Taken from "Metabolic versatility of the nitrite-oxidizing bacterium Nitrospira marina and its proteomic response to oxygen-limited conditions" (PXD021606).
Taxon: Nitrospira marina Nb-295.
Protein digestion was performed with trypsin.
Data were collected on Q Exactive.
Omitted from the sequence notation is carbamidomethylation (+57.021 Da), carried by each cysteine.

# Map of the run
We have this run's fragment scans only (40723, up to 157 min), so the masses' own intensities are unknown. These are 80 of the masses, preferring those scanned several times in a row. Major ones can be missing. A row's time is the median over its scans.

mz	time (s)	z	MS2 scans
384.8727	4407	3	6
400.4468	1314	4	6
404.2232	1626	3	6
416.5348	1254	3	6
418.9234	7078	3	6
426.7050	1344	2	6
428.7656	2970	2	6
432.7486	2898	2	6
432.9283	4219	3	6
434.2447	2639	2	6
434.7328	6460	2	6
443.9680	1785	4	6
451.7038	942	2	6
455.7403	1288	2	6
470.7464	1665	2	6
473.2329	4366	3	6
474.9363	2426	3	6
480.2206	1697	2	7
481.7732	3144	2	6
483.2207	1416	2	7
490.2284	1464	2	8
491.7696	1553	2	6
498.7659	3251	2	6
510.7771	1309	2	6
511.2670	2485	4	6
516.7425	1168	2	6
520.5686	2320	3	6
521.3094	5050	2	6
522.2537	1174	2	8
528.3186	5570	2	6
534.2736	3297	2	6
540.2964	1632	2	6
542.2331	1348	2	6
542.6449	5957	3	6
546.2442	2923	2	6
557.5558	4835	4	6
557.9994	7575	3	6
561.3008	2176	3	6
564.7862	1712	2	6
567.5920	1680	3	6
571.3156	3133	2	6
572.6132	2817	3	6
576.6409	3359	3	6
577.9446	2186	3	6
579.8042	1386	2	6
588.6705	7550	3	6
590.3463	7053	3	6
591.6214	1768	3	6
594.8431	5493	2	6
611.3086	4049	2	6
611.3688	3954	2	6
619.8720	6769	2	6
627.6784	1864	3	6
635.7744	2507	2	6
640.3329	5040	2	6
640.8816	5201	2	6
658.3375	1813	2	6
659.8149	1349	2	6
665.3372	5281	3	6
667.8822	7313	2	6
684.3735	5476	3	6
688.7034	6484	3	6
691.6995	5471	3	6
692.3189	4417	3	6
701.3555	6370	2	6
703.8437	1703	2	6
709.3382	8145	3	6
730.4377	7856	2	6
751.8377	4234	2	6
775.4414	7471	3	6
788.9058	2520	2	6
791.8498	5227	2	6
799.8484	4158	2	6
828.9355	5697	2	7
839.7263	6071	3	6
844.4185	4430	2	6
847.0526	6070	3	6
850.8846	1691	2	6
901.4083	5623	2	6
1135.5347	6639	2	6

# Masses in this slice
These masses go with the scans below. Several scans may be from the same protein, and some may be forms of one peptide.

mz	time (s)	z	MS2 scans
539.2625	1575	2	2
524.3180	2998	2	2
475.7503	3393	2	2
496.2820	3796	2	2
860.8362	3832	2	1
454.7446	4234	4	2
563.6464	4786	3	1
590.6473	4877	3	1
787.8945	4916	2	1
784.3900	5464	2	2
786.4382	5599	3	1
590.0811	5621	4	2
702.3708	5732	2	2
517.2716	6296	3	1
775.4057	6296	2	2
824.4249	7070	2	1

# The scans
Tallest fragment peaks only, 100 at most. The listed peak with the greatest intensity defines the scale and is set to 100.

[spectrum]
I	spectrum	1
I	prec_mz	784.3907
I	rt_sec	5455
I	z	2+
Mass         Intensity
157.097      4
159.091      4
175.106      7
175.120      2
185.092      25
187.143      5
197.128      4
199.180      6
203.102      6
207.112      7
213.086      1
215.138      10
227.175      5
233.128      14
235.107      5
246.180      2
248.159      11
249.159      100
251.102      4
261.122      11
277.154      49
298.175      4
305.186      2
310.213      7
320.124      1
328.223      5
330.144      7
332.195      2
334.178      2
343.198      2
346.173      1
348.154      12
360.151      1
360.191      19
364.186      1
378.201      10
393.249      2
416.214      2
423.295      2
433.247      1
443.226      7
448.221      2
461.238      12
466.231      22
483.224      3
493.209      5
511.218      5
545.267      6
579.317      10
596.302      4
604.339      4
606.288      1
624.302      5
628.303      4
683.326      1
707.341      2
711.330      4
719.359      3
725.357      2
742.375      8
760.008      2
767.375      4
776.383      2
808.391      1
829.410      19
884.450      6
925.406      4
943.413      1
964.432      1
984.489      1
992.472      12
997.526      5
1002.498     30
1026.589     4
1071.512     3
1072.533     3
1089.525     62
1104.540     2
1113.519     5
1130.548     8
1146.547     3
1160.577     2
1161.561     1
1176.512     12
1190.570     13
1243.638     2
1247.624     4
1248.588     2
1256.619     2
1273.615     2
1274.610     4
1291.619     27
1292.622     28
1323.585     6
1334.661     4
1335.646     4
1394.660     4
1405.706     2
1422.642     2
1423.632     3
Best candidate: YLTTPYSYLSMTK, probability 99%
Source protein: Chlorite dismutase (cld2, A0A0K2GDB5, Nitrospira moscoviensis)
Ions assigned: internal TT-28 = 175.106, internal TT-18 = 185.092, internal LT-28 = 187.143, internal LT-18 = 197.128, internal TT = 203.102, internal LT = 215.138, internal PY-28 = 233.128, y2 = 248.159, a2 = 249.159, internal YS = 251.102, internal PY = 261.122, b2 = 277.154, internal SMT = 320.124, internal PYS-18 = 330.144, internal SYL-18 = 346.173, internal PYS = 348.154, b3-18 = 360.191, internal SYL = 364.186, b3 = 378.201, y4-18 = 448.221, b4-18 = 461.238, y4 = 466.231, internal PYSY = 511.218, y9^2 = 545.267, y5 = 579.317, internal PYSYL = 624.302, internal PYSYLS = 711.330, y6-17 = 725.357, y6 = 742.375, b7-18 = 808.391, y7 = 829.410, y8 = 992.472, y9-18 = 1071.512, y9 = 1089.525, y10 = 1190.570, y11-18 = 1273.615, y11 = 1291.619, y11 isotope = 1292.622

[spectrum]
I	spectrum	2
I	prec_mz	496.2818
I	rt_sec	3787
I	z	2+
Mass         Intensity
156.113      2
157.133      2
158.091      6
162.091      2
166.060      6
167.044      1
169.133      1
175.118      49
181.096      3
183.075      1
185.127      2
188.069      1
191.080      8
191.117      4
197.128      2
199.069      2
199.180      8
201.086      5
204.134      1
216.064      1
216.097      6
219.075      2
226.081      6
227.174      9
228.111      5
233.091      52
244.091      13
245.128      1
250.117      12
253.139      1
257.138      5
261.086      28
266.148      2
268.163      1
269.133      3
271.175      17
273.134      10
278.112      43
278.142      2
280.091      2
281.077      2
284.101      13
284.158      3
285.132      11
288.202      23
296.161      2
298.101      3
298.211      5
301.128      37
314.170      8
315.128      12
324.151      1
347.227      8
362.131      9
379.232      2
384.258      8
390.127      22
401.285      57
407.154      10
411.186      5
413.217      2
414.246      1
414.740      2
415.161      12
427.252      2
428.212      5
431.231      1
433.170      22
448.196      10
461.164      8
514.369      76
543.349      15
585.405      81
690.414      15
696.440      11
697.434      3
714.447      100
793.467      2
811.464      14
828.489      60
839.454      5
Best candidate: YNEALLIR, probability 99%
Source protein: DNA topoisomerase 1 (topA, A0ABM8QEH6, Nitrospira defluvii)
Ions assigned: internal AL-28 = 157.133, y1-17 = 158.091, y1 = 175.118, internal EA-18 = 183.075, internal AL = 185.127, internal LL-28 = 199.180, internal EA = 201.086, internal NE-28 = 216.097, internal NE-18 = 226.081, internal LL = 227.174, internal NE = 244.091, a2 = 250.117, b2-17 = 261.086, y2-17 = 271.175, b2 = 278.112, y2 = 288.202, internal EAL-18 = 296.161, internal ALL = 298.211, internal EAL = 314.170, internal NEA = 315.128, y3-17 = 384.258, b3-17 = 390.127, y3 = 401.285, b3 = 407.154, internal EALL = 427.252, internal NEAL = 428.212, b4-17 = 461.164, y4 = 514.369, y5 = 585.405, y6-18 = 696.440, y6 = 714.447, y7-17 = 811.464, y7 = 828.489

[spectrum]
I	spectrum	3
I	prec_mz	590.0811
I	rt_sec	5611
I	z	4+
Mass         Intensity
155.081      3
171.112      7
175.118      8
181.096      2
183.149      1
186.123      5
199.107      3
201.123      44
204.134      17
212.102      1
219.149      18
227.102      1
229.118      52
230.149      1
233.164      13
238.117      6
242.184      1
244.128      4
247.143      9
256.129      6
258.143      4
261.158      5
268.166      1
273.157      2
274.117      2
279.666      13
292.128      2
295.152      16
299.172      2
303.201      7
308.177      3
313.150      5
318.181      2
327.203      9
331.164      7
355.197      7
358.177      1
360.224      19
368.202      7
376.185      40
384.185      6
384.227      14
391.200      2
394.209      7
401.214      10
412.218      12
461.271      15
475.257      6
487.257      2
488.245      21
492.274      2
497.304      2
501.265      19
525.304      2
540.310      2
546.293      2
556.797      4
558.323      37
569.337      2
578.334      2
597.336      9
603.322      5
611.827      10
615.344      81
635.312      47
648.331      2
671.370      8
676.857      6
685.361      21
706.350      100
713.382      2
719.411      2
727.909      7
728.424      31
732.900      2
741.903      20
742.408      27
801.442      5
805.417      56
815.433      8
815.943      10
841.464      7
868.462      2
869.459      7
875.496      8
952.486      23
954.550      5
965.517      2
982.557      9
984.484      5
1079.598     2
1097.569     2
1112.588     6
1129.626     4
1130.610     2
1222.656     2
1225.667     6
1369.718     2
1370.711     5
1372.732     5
Best candidate: SGIKDPNRPIGSFLFLGPTGVGK, probability 99%
Source protein: Chaperone protein ClpB (clpB, A0A0K2GCG7, Nitrospira moscoviensis)
Ions assigned: y2-18 = 186.123, y2 = 204.134, a3 = 230.149, internal GPT-18 = 238.117, internal GPT = 256.129, b3 = 258.143, internal PIG = 268.166, internal GSF-18 = 274.117, y6^2 = 279.666, internal GSF = 292.128, y7-18^2 = 299.172, y3 = 303.201, y7^2 = 308.177, internal GPTG = 313.150, internal FLG = 318.181, internal PIGS = 355.197, y4 = 360.224, internal PNR = 368.202, internal PTGVG = 412.218, y5 = 461.271, b5 = 501.265, y6-18 = 540.310, y6 = 558.323, y7-18 = 597.336, b12-17^2 = 603.322, b12^2 = 611.827, y7 = 615.344, b13-17^2 = 676.857, b13^2 = 685.361, y8 = 728.424, b14-18^2 = 732.900, b14^2 = 741.903, b14^2 isotope = 742.408, b15^2 = 815.433, b8 = 868.462, y9 = 875.496, b9 = 965.517, b12 = 1222.656, b13 = 1369.718

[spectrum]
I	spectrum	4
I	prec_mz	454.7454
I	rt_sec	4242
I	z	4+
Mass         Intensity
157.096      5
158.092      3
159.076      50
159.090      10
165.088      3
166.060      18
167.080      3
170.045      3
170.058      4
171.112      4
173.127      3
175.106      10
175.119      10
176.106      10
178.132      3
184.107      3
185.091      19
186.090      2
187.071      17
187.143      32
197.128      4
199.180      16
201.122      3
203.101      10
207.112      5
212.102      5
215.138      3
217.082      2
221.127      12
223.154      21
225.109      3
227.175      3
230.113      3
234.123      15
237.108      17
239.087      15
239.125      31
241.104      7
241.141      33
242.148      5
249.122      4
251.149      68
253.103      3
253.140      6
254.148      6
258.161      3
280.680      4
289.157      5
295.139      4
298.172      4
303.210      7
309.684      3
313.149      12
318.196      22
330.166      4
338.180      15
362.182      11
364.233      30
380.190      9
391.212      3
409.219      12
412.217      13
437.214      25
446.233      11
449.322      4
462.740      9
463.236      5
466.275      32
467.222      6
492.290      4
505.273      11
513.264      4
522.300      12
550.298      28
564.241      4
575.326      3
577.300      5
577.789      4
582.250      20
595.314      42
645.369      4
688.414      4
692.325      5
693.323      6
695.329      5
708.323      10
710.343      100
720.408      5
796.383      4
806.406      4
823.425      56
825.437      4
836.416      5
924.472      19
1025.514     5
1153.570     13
Best candidate: GELHLIGATTLDEYRK, probability 99%
Source protein: Chaperone protein ClpB (clpB, A0A0K2GCG7, Nitrospira moscoviensis)
Ions assigned: a2 = 159.076, b2 = 187.071, internal GAT-18 = 212.102, internal GAT = 230.113, internal IGA = 242.148, y4-18^2 = 289.157, y2 = 303.210, internal TLD = 330.166, internal ELH-18 = 362.182, internal LHL = 364.233, internal ELH = 380.190, a4 = 409.219, y6^2 = 412.217, b4 = 437.214, y7^2 = 462.740, y3 = 466.275, y8^2 = 513.264, a5 = 522.300, b5 = 550.298, internal DEYR = 564.241, y10^2 = 577.300, y4 = 595.314, b6-18 = 645.369, y5-18 = 692.325, y5-17 = 693.323, y5 = 710.343, b7 = 720.408, y6-17 = 806.406, y6 = 823.425, y7 = 924.472, y8 = 1025.514, y10 = 1153.570

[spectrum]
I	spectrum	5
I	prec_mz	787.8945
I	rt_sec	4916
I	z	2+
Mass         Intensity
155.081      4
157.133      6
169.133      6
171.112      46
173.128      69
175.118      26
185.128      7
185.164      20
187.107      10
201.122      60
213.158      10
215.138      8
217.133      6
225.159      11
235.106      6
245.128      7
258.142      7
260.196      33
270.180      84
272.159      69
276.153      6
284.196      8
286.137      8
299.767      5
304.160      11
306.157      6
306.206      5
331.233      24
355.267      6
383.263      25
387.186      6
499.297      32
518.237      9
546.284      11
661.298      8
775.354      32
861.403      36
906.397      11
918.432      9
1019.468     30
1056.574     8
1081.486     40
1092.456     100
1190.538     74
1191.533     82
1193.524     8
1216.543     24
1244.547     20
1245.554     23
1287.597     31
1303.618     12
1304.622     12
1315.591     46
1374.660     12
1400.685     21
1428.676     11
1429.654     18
Best candidate: SLAIGNPADGYYALK, carrying a sodium ion in place of a proton (+21.982 Da) at an undetermined site, probability 90%
Source protein: Threonine synthase (thrC, A0ABN7L5L0, Nitrospira defluvii)
Ions assigned: internal LA-28 = 157.133, a2 = 173.128, internal LA = 185.128, b2 = 201.122, internal YA = 235.106, y2 = 260.196, b3 = 272.159, y3 = 331.233, b9 = 861.403, b10 = 918.432, y9 = 1019.468, b11 = 1081.486, y11 = 1190.538, y11 isotope = 1191.533, b12 = 1244.547, b12 isotope = 1245.554, a13 = 1287.597, y12 = 1303.618, y12 isotope = 1304.622, b13 = 1315.591, y13 = 1374.660, b14 = 1428.676
Likely also present: AVVIVGEMGGDLEER, 2+, precursor 787.40. Ions: b2 = 171.112, y1 = 175.118, b3 = 270.180, y2 = 304.160, b4 = 383.263, y4 = 546.284, y7 = 775.354, y8 = 906.397, y10 = 1092.456

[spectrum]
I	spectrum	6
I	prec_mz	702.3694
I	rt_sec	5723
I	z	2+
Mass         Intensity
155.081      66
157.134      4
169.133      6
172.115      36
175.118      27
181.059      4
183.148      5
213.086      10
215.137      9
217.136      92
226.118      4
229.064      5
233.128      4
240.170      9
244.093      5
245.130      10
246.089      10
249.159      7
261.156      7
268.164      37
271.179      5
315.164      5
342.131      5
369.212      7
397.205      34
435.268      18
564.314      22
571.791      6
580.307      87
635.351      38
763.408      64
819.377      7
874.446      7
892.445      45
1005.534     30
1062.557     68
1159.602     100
Best candidate: MIPGLEQAEFLR, probability 99%
Source protein: Methylenetetrahydrofolate--tRNA-(uracil-5-)-methyltransferase TrmFO (trmFO, A0A0K2G6Q1, Nitrospira moscoviensis)
Ions assigned: internal PG = 155.081, y1 = 175.118, a2 = 217.136, b2 = 245.130, internal FL = 261.156, internal IPG = 268.164, y2-17 = 271.179, internal PGLE = 397.205, y3 = 435.268, y4 = 564.314, y10-17^2 = 571.791, y10^2 = 580.307, y5 = 635.351, y6 = 763.408, y7-18 = 874.446, y7 = 892.445, y8 = 1005.534, y9 = 1062.557, y10 = 1159.602

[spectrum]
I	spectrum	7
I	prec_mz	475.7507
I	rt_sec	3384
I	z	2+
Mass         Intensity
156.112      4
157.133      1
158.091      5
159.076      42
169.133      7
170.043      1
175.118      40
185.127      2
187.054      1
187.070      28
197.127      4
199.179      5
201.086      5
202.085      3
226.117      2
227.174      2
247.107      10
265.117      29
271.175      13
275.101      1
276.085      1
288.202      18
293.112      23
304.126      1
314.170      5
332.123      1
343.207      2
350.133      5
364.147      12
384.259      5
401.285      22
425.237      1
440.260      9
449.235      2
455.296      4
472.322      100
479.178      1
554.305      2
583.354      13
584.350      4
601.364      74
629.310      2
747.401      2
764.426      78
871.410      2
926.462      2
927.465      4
Best candidate: not identified

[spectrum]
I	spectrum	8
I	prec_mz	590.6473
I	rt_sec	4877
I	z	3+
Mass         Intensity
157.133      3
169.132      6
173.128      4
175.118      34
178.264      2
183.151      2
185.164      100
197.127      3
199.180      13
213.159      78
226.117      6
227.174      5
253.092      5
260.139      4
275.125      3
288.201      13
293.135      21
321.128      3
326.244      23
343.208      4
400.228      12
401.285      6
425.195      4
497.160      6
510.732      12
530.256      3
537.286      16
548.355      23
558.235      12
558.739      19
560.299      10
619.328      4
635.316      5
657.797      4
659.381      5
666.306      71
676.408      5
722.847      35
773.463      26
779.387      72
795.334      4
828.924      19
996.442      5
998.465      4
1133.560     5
Best candidate: LVILPVDQGFEHGPAR with a sodium ion in place of a proton (+21.982 Da); the site is not settled, probability 90%
Source protein: fructose-bisphosphate aldolase (fbaB, A0A0K2GFX6, Nitrospira moscoviensis)
Ions assigned: internal PV-28 = 169.132, y1 = 175.118, a2 = 185.164, internal PV = 197.127, internal IL-28 = 199.180, b2 = 213.159, internal GPA = 226.117, internal IL = 227.174, b3 = 326.244, y3 = 343.208, y4 = 400.228, y9^2 = 510.732, y5 = 537.286, y12-17^2 = 657.797, y12^2 = 666.306, y13^2 = 722.847, y14^2 = 779.387, y15^2 = 828.924

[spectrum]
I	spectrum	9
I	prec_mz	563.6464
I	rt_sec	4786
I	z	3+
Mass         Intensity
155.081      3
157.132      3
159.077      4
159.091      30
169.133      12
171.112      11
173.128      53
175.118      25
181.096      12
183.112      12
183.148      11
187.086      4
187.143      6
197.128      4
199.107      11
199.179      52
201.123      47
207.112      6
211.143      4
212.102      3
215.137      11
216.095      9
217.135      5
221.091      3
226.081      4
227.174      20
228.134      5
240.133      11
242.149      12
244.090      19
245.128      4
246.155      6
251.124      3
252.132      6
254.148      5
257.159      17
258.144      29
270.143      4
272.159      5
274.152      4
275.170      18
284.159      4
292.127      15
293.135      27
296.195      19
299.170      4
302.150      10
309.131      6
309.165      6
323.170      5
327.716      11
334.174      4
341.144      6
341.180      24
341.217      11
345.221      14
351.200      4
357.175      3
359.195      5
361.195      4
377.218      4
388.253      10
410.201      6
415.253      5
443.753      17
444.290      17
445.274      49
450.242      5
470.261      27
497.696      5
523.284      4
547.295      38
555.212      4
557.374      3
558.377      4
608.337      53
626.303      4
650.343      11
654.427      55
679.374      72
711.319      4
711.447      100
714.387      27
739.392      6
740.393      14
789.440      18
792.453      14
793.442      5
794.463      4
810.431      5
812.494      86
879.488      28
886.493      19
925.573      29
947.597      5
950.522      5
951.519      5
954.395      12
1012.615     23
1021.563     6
Best candidate: IINEPTAASLAYGLQK, probability 99%
Source protein: Chaperone protein DnaK (hscA, D8P865, Nitrospira defluvii)
Ions assigned: a2 = 199.179, b2 = 227.174, internal PTA-18 = 252.132, internal ASL-18 = 254.148, y2-18 = 257.159, y2-17 = 258.144, internal PTA = 270.143, internal ASL = 272.159, y2 = 275.170, internal AYG = 292.127, internal GLQ = 299.170, internal YGL = 334.174, internal NEP = 341.144, internal PTAA = 341.180, b3 = 341.217, internal INE = 357.175, y3 = 388.253, y4 = 445.274, y13^3 = 450.242, b4 = 470.261, y5 = 608.337, b6-18 = 650.343, y6 = 679.374, b7 = 739.392, y7 = 792.453, b8 = 810.431, y8 = 879.488, y9 = 950.522, y10 = 1021.563

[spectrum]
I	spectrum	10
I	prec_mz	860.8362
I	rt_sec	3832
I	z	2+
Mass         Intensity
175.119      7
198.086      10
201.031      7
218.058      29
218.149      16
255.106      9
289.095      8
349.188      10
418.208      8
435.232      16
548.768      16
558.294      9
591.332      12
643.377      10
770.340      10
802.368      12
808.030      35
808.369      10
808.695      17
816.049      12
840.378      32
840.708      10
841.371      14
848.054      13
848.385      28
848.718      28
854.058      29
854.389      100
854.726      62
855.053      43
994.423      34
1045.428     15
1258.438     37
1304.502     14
Best candidate: GCAQCVWVCDNMAK and a sodium ion in place of a proton (+21.982 Da), position not fixed by the fragments, probability 90%
Source protein: 2-oxoglutarate:ferredoxin oxidoreductase, epsilon subunit (forE, A0A0K2G817, Nitrospira moscoviensis)
Ions assigned: b2 = 218.058, y2 = 218.149, b3 = 289.095, y3 = 349.188, y8 = 1045.428, b10 = 1258.438, y10 = 1304.502

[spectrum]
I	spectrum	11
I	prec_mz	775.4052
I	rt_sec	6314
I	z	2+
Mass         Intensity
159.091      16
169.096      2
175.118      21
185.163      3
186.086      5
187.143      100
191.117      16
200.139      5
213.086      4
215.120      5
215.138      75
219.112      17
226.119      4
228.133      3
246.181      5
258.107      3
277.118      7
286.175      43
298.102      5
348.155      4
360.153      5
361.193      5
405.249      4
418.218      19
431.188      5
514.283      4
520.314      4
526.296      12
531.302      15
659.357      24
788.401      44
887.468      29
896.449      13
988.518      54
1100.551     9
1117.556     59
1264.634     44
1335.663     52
Best candidate: TLAFETVEQLGWR, probability 99%
Source protein: Threonine synthase (thrC, A0ABN7L5L0, Nitrospira defluvii)
Ions assigned: Imm-W = 159.091, y1 = 175.118, a2 = 187.143, internal AF-28 = 191.117, b2 = 215.138, internal AF = 219.112, internal EQ = 258.107, internal FE = 277.118, b3 = 286.175, internal AFE = 348.155, y2 = 361.193, y3 = 418.218, y4 = 531.302, y5 = 659.357, y6 = 788.401, y7 = 887.468, y8 = 988.518, y9 = 1117.556, y10 = 1264.634, y11 = 1335.663

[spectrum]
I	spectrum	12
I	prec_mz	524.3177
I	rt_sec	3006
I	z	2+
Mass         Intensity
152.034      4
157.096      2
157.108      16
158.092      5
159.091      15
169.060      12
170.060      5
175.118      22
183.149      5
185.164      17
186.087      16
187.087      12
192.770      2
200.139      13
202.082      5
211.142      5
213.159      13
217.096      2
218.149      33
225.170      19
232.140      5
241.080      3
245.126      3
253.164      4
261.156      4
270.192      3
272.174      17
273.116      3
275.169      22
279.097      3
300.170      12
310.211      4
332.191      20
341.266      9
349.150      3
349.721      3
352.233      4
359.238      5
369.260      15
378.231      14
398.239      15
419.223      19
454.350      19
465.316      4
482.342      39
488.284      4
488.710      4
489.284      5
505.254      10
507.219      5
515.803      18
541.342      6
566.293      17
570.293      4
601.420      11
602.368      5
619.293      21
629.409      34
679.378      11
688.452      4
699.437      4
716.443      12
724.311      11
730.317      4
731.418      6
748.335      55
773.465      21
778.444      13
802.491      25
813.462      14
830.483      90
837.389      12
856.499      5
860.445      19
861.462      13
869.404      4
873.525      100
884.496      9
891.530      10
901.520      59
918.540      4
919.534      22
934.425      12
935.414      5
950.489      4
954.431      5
Best candidate: RIVIFSGGAK, probability 99%
Source protein: fructose-bisphosphate aldolase (fbaB, A0A0K2GFX6, Nitrospira moscoviensis)
Ions assigned: internal IV-28 = 185.164, internal GGA = 186.087, y2-18 = 200.139, internal SGG = 202.082, internal IV = 213.159, y2 = 218.149, b2-17 = 253.164, b2 = 270.192, internal SGGA = 273.116, y3 = 275.169, y4 = 332.191, a3 = 341.266, internal FSGG = 349.150, b6-18^2 = 349.721, b3-17 = 352.233, b3 = 369.260, b7-18^2 = 378.231, y5 = 419.223, a4 = 454.350, b4-17 = 465.316, b4 = 482.342, prec-17^2 = 515.803, y6 = 566.293, a5 = 601.420, b5 = 629.409, y7 = 679.378, a6 = 688.452, b6 = 716.443, b7 = 773.465, y8 = 778.444, a8 = 802.491, b8-17 = 813.462, b8 = 830.483, y9-18 = 873.525, b9-17 = 884.496, y9 = 891.530, b9 = 901.520

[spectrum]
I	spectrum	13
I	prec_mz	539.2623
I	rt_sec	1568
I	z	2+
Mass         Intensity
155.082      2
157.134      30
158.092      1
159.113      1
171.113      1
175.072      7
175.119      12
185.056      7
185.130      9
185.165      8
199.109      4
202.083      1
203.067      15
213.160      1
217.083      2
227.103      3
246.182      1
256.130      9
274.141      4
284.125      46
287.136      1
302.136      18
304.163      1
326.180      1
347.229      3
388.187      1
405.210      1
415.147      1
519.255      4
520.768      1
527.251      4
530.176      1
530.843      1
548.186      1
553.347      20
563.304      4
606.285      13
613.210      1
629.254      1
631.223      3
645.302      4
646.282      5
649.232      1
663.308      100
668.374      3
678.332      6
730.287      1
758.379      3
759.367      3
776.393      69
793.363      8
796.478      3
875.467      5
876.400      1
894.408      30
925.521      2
Best candidate: DSVIGSNTER, probability 99%
Source protein: Putative Universal stress protein UspA (Modular protein) (NIDE0562, D8PAS7, Nitrospira defluvii)
Ions assigned: y1-17 = 158.092, internal IG = 171.113, a2 = 175.072, y1 = 175.119, b2-18 = 185.056, internal VI-28 = 185.165, internal SN = 202.083, b2 = 203.067, internal VI = 213.160, a3 = 274.141, b3-18 = 284.125, y2-17 = 287.136, b3 = 302.136, y2 = 304.163, y3-17 = 388.187, y3 = 405.210, y4 = 519.255, y5 = 606.285, y6-18 = 645.302, y6-17 = 646.282, y6 = 663.308, y7-18 = 758.379, y7-17 = 759.367, y7 = 776.393, y8 = 875.467

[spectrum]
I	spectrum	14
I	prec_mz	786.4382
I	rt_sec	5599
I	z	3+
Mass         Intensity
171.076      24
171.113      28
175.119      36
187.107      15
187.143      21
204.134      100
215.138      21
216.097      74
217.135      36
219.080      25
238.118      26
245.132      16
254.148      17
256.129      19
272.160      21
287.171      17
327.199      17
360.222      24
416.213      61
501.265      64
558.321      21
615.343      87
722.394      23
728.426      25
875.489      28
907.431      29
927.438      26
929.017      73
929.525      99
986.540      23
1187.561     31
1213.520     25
The same neutral mass as scan 3, at another charge and at about the same time. Shared peaks include that scan's b5, y2, y4, y6, y7, y8 and y9.
Best candidate: SGIKDPNRPIGSFLFLGPTGVGK, probability 90%
Source protein: Chaperone protein ClpB (clpB, A0A0K2GCG7, Nitrospira moscoviensis)
Ions assigned: y2-17 = 187.107, y2 = 204.134, internal GPT-18 = 238.118, internal GPT = 256.129, y4 = 360.222, b5 = 501.265, y6 = 558.321, y7 = 615.343, y8 = 728.426, y9 = 875.489, y18^2 = 929.017, y18^2 isotope = 929.525

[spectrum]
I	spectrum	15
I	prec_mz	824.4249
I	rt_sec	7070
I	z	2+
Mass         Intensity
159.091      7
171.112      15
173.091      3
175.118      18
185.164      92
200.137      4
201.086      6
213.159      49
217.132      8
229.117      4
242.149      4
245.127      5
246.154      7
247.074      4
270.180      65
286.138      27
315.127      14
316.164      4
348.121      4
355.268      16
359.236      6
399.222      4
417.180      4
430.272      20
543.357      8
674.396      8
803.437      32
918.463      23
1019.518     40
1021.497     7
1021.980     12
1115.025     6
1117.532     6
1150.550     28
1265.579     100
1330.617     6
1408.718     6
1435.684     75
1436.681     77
Best candidate: VIGLDMTDAMLEIAR, probability 99%
Source protein: Arsenite methyltransferase (NSPZN2_100363, A0ABM8R3K9, Nitrospira defluvii)
Ions assigned: internal IG = 171.112, y1 = 175.118, a2 = 185.164, b2 = 213.159, internal LD = 229.117, y2 = 246.154, internal DM = 247.074, b3 = 270.180, internal GLD = 286.138, internal DMT = 348.121, y3 = 359.236, internal IGLD = 399.222, internal GLDM = 417.180, y7 = 803.437, y8 = 918.463, y9 = 1019.518, y10 = 1150.550, y11 = 1265.579, y13 = 1435.684, y13 isotope = 1436.681

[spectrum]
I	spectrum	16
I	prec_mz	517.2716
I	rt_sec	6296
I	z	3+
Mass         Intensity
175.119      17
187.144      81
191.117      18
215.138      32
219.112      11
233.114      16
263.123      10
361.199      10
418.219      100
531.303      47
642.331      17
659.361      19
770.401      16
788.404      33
The same neutral mass as scan 11, at another charge and at about the same time. Recurring here: that scan's b2, y1, y2, y3, y4, y5 and y6.
Best candidate: TLAFETVEQLGWR, probability 99%
Source protein: Threonine synthase (thrC, A0ABN7L5L0, Nitrospira defluvii)
Ions assigned: y1 = 175.119, a2 = 187.144, internal AF-28 = 191.117, b2 = 215.138, internal AF = 219.112, y2 = 361.199, y3 = 418.219, y4 = 531.303, y5-17 = 642.331, y5 = 659.361, y6 = 788.404

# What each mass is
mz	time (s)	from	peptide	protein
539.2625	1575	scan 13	DSVIGSNTER	Putative Universal stress protein UspA (Modular protein) (D8PAS7)
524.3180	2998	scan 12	RIVIFSGGAK	fbaB
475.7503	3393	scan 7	unknown	-
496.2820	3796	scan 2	YNEALLIR	topA
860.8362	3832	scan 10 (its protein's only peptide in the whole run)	GCAQCVWVCDNMAK plus a sodium ion in place of a proton (+21.982 Da), site not determined	forE (rests on one peptide)
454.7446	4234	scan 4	GELHLIGATTLDEYRK	clpB
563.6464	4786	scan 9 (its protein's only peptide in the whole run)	IINEPTAASLAYGLQK	hscA (rests on one peptide)
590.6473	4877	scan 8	LVILPVDQGFEHGPAR and a sodium ion in place of a proton (+21.982 Da), position not fixed by the fragments	fbaB
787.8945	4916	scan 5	SLAIGNPADGYYALK with a sodium ion in place of a proton (+21.982 Da) (unlocalised)	thrC
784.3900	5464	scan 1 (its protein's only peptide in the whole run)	YLTTPYSYLSMTK	cld2 (rests on one peptide)
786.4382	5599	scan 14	SGIKDPNRPIGSFLFLGPTGVGK	clpB
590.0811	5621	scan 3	SGIKDPNRPIGSFLFLGPTGVGK	clpB
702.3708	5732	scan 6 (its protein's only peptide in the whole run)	MIPGLEQAEFLR	trmFO (rests on one peptide)
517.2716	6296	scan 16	TLAFETVEQLGWR	thrC
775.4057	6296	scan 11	TLAFETVEQLGWR	thrC
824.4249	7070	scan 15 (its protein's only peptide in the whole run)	VIGLDMTDAMLEIAR	Arsenite methyltransferase (A0ABM8R3K9) (rests on one peptide)

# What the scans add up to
- Scans 3, 4 and 14: 2 peptides of Chaperone protein ClpB (clpB, A0A0K2GCG7, Nitrospira moscoviensis). These scans cover residues 305-320 and 592-614 of its 865 residues.
- Scans 5, 11 and 16: 2 peptides of Threonine synthase (thrC, A0ABN7L5L0, Nitrospira defluvii). These scans cover residues 215-227 and 298-312 of its 416 residues.
- Scans 8 and 12: 2 peptides of fructose-bisphosphate aldolase (fbaB, A0A0K2GFX6, Nitrospira moscoviensis). These scans cover residues 38-53 and 247-256 of its 307 residues.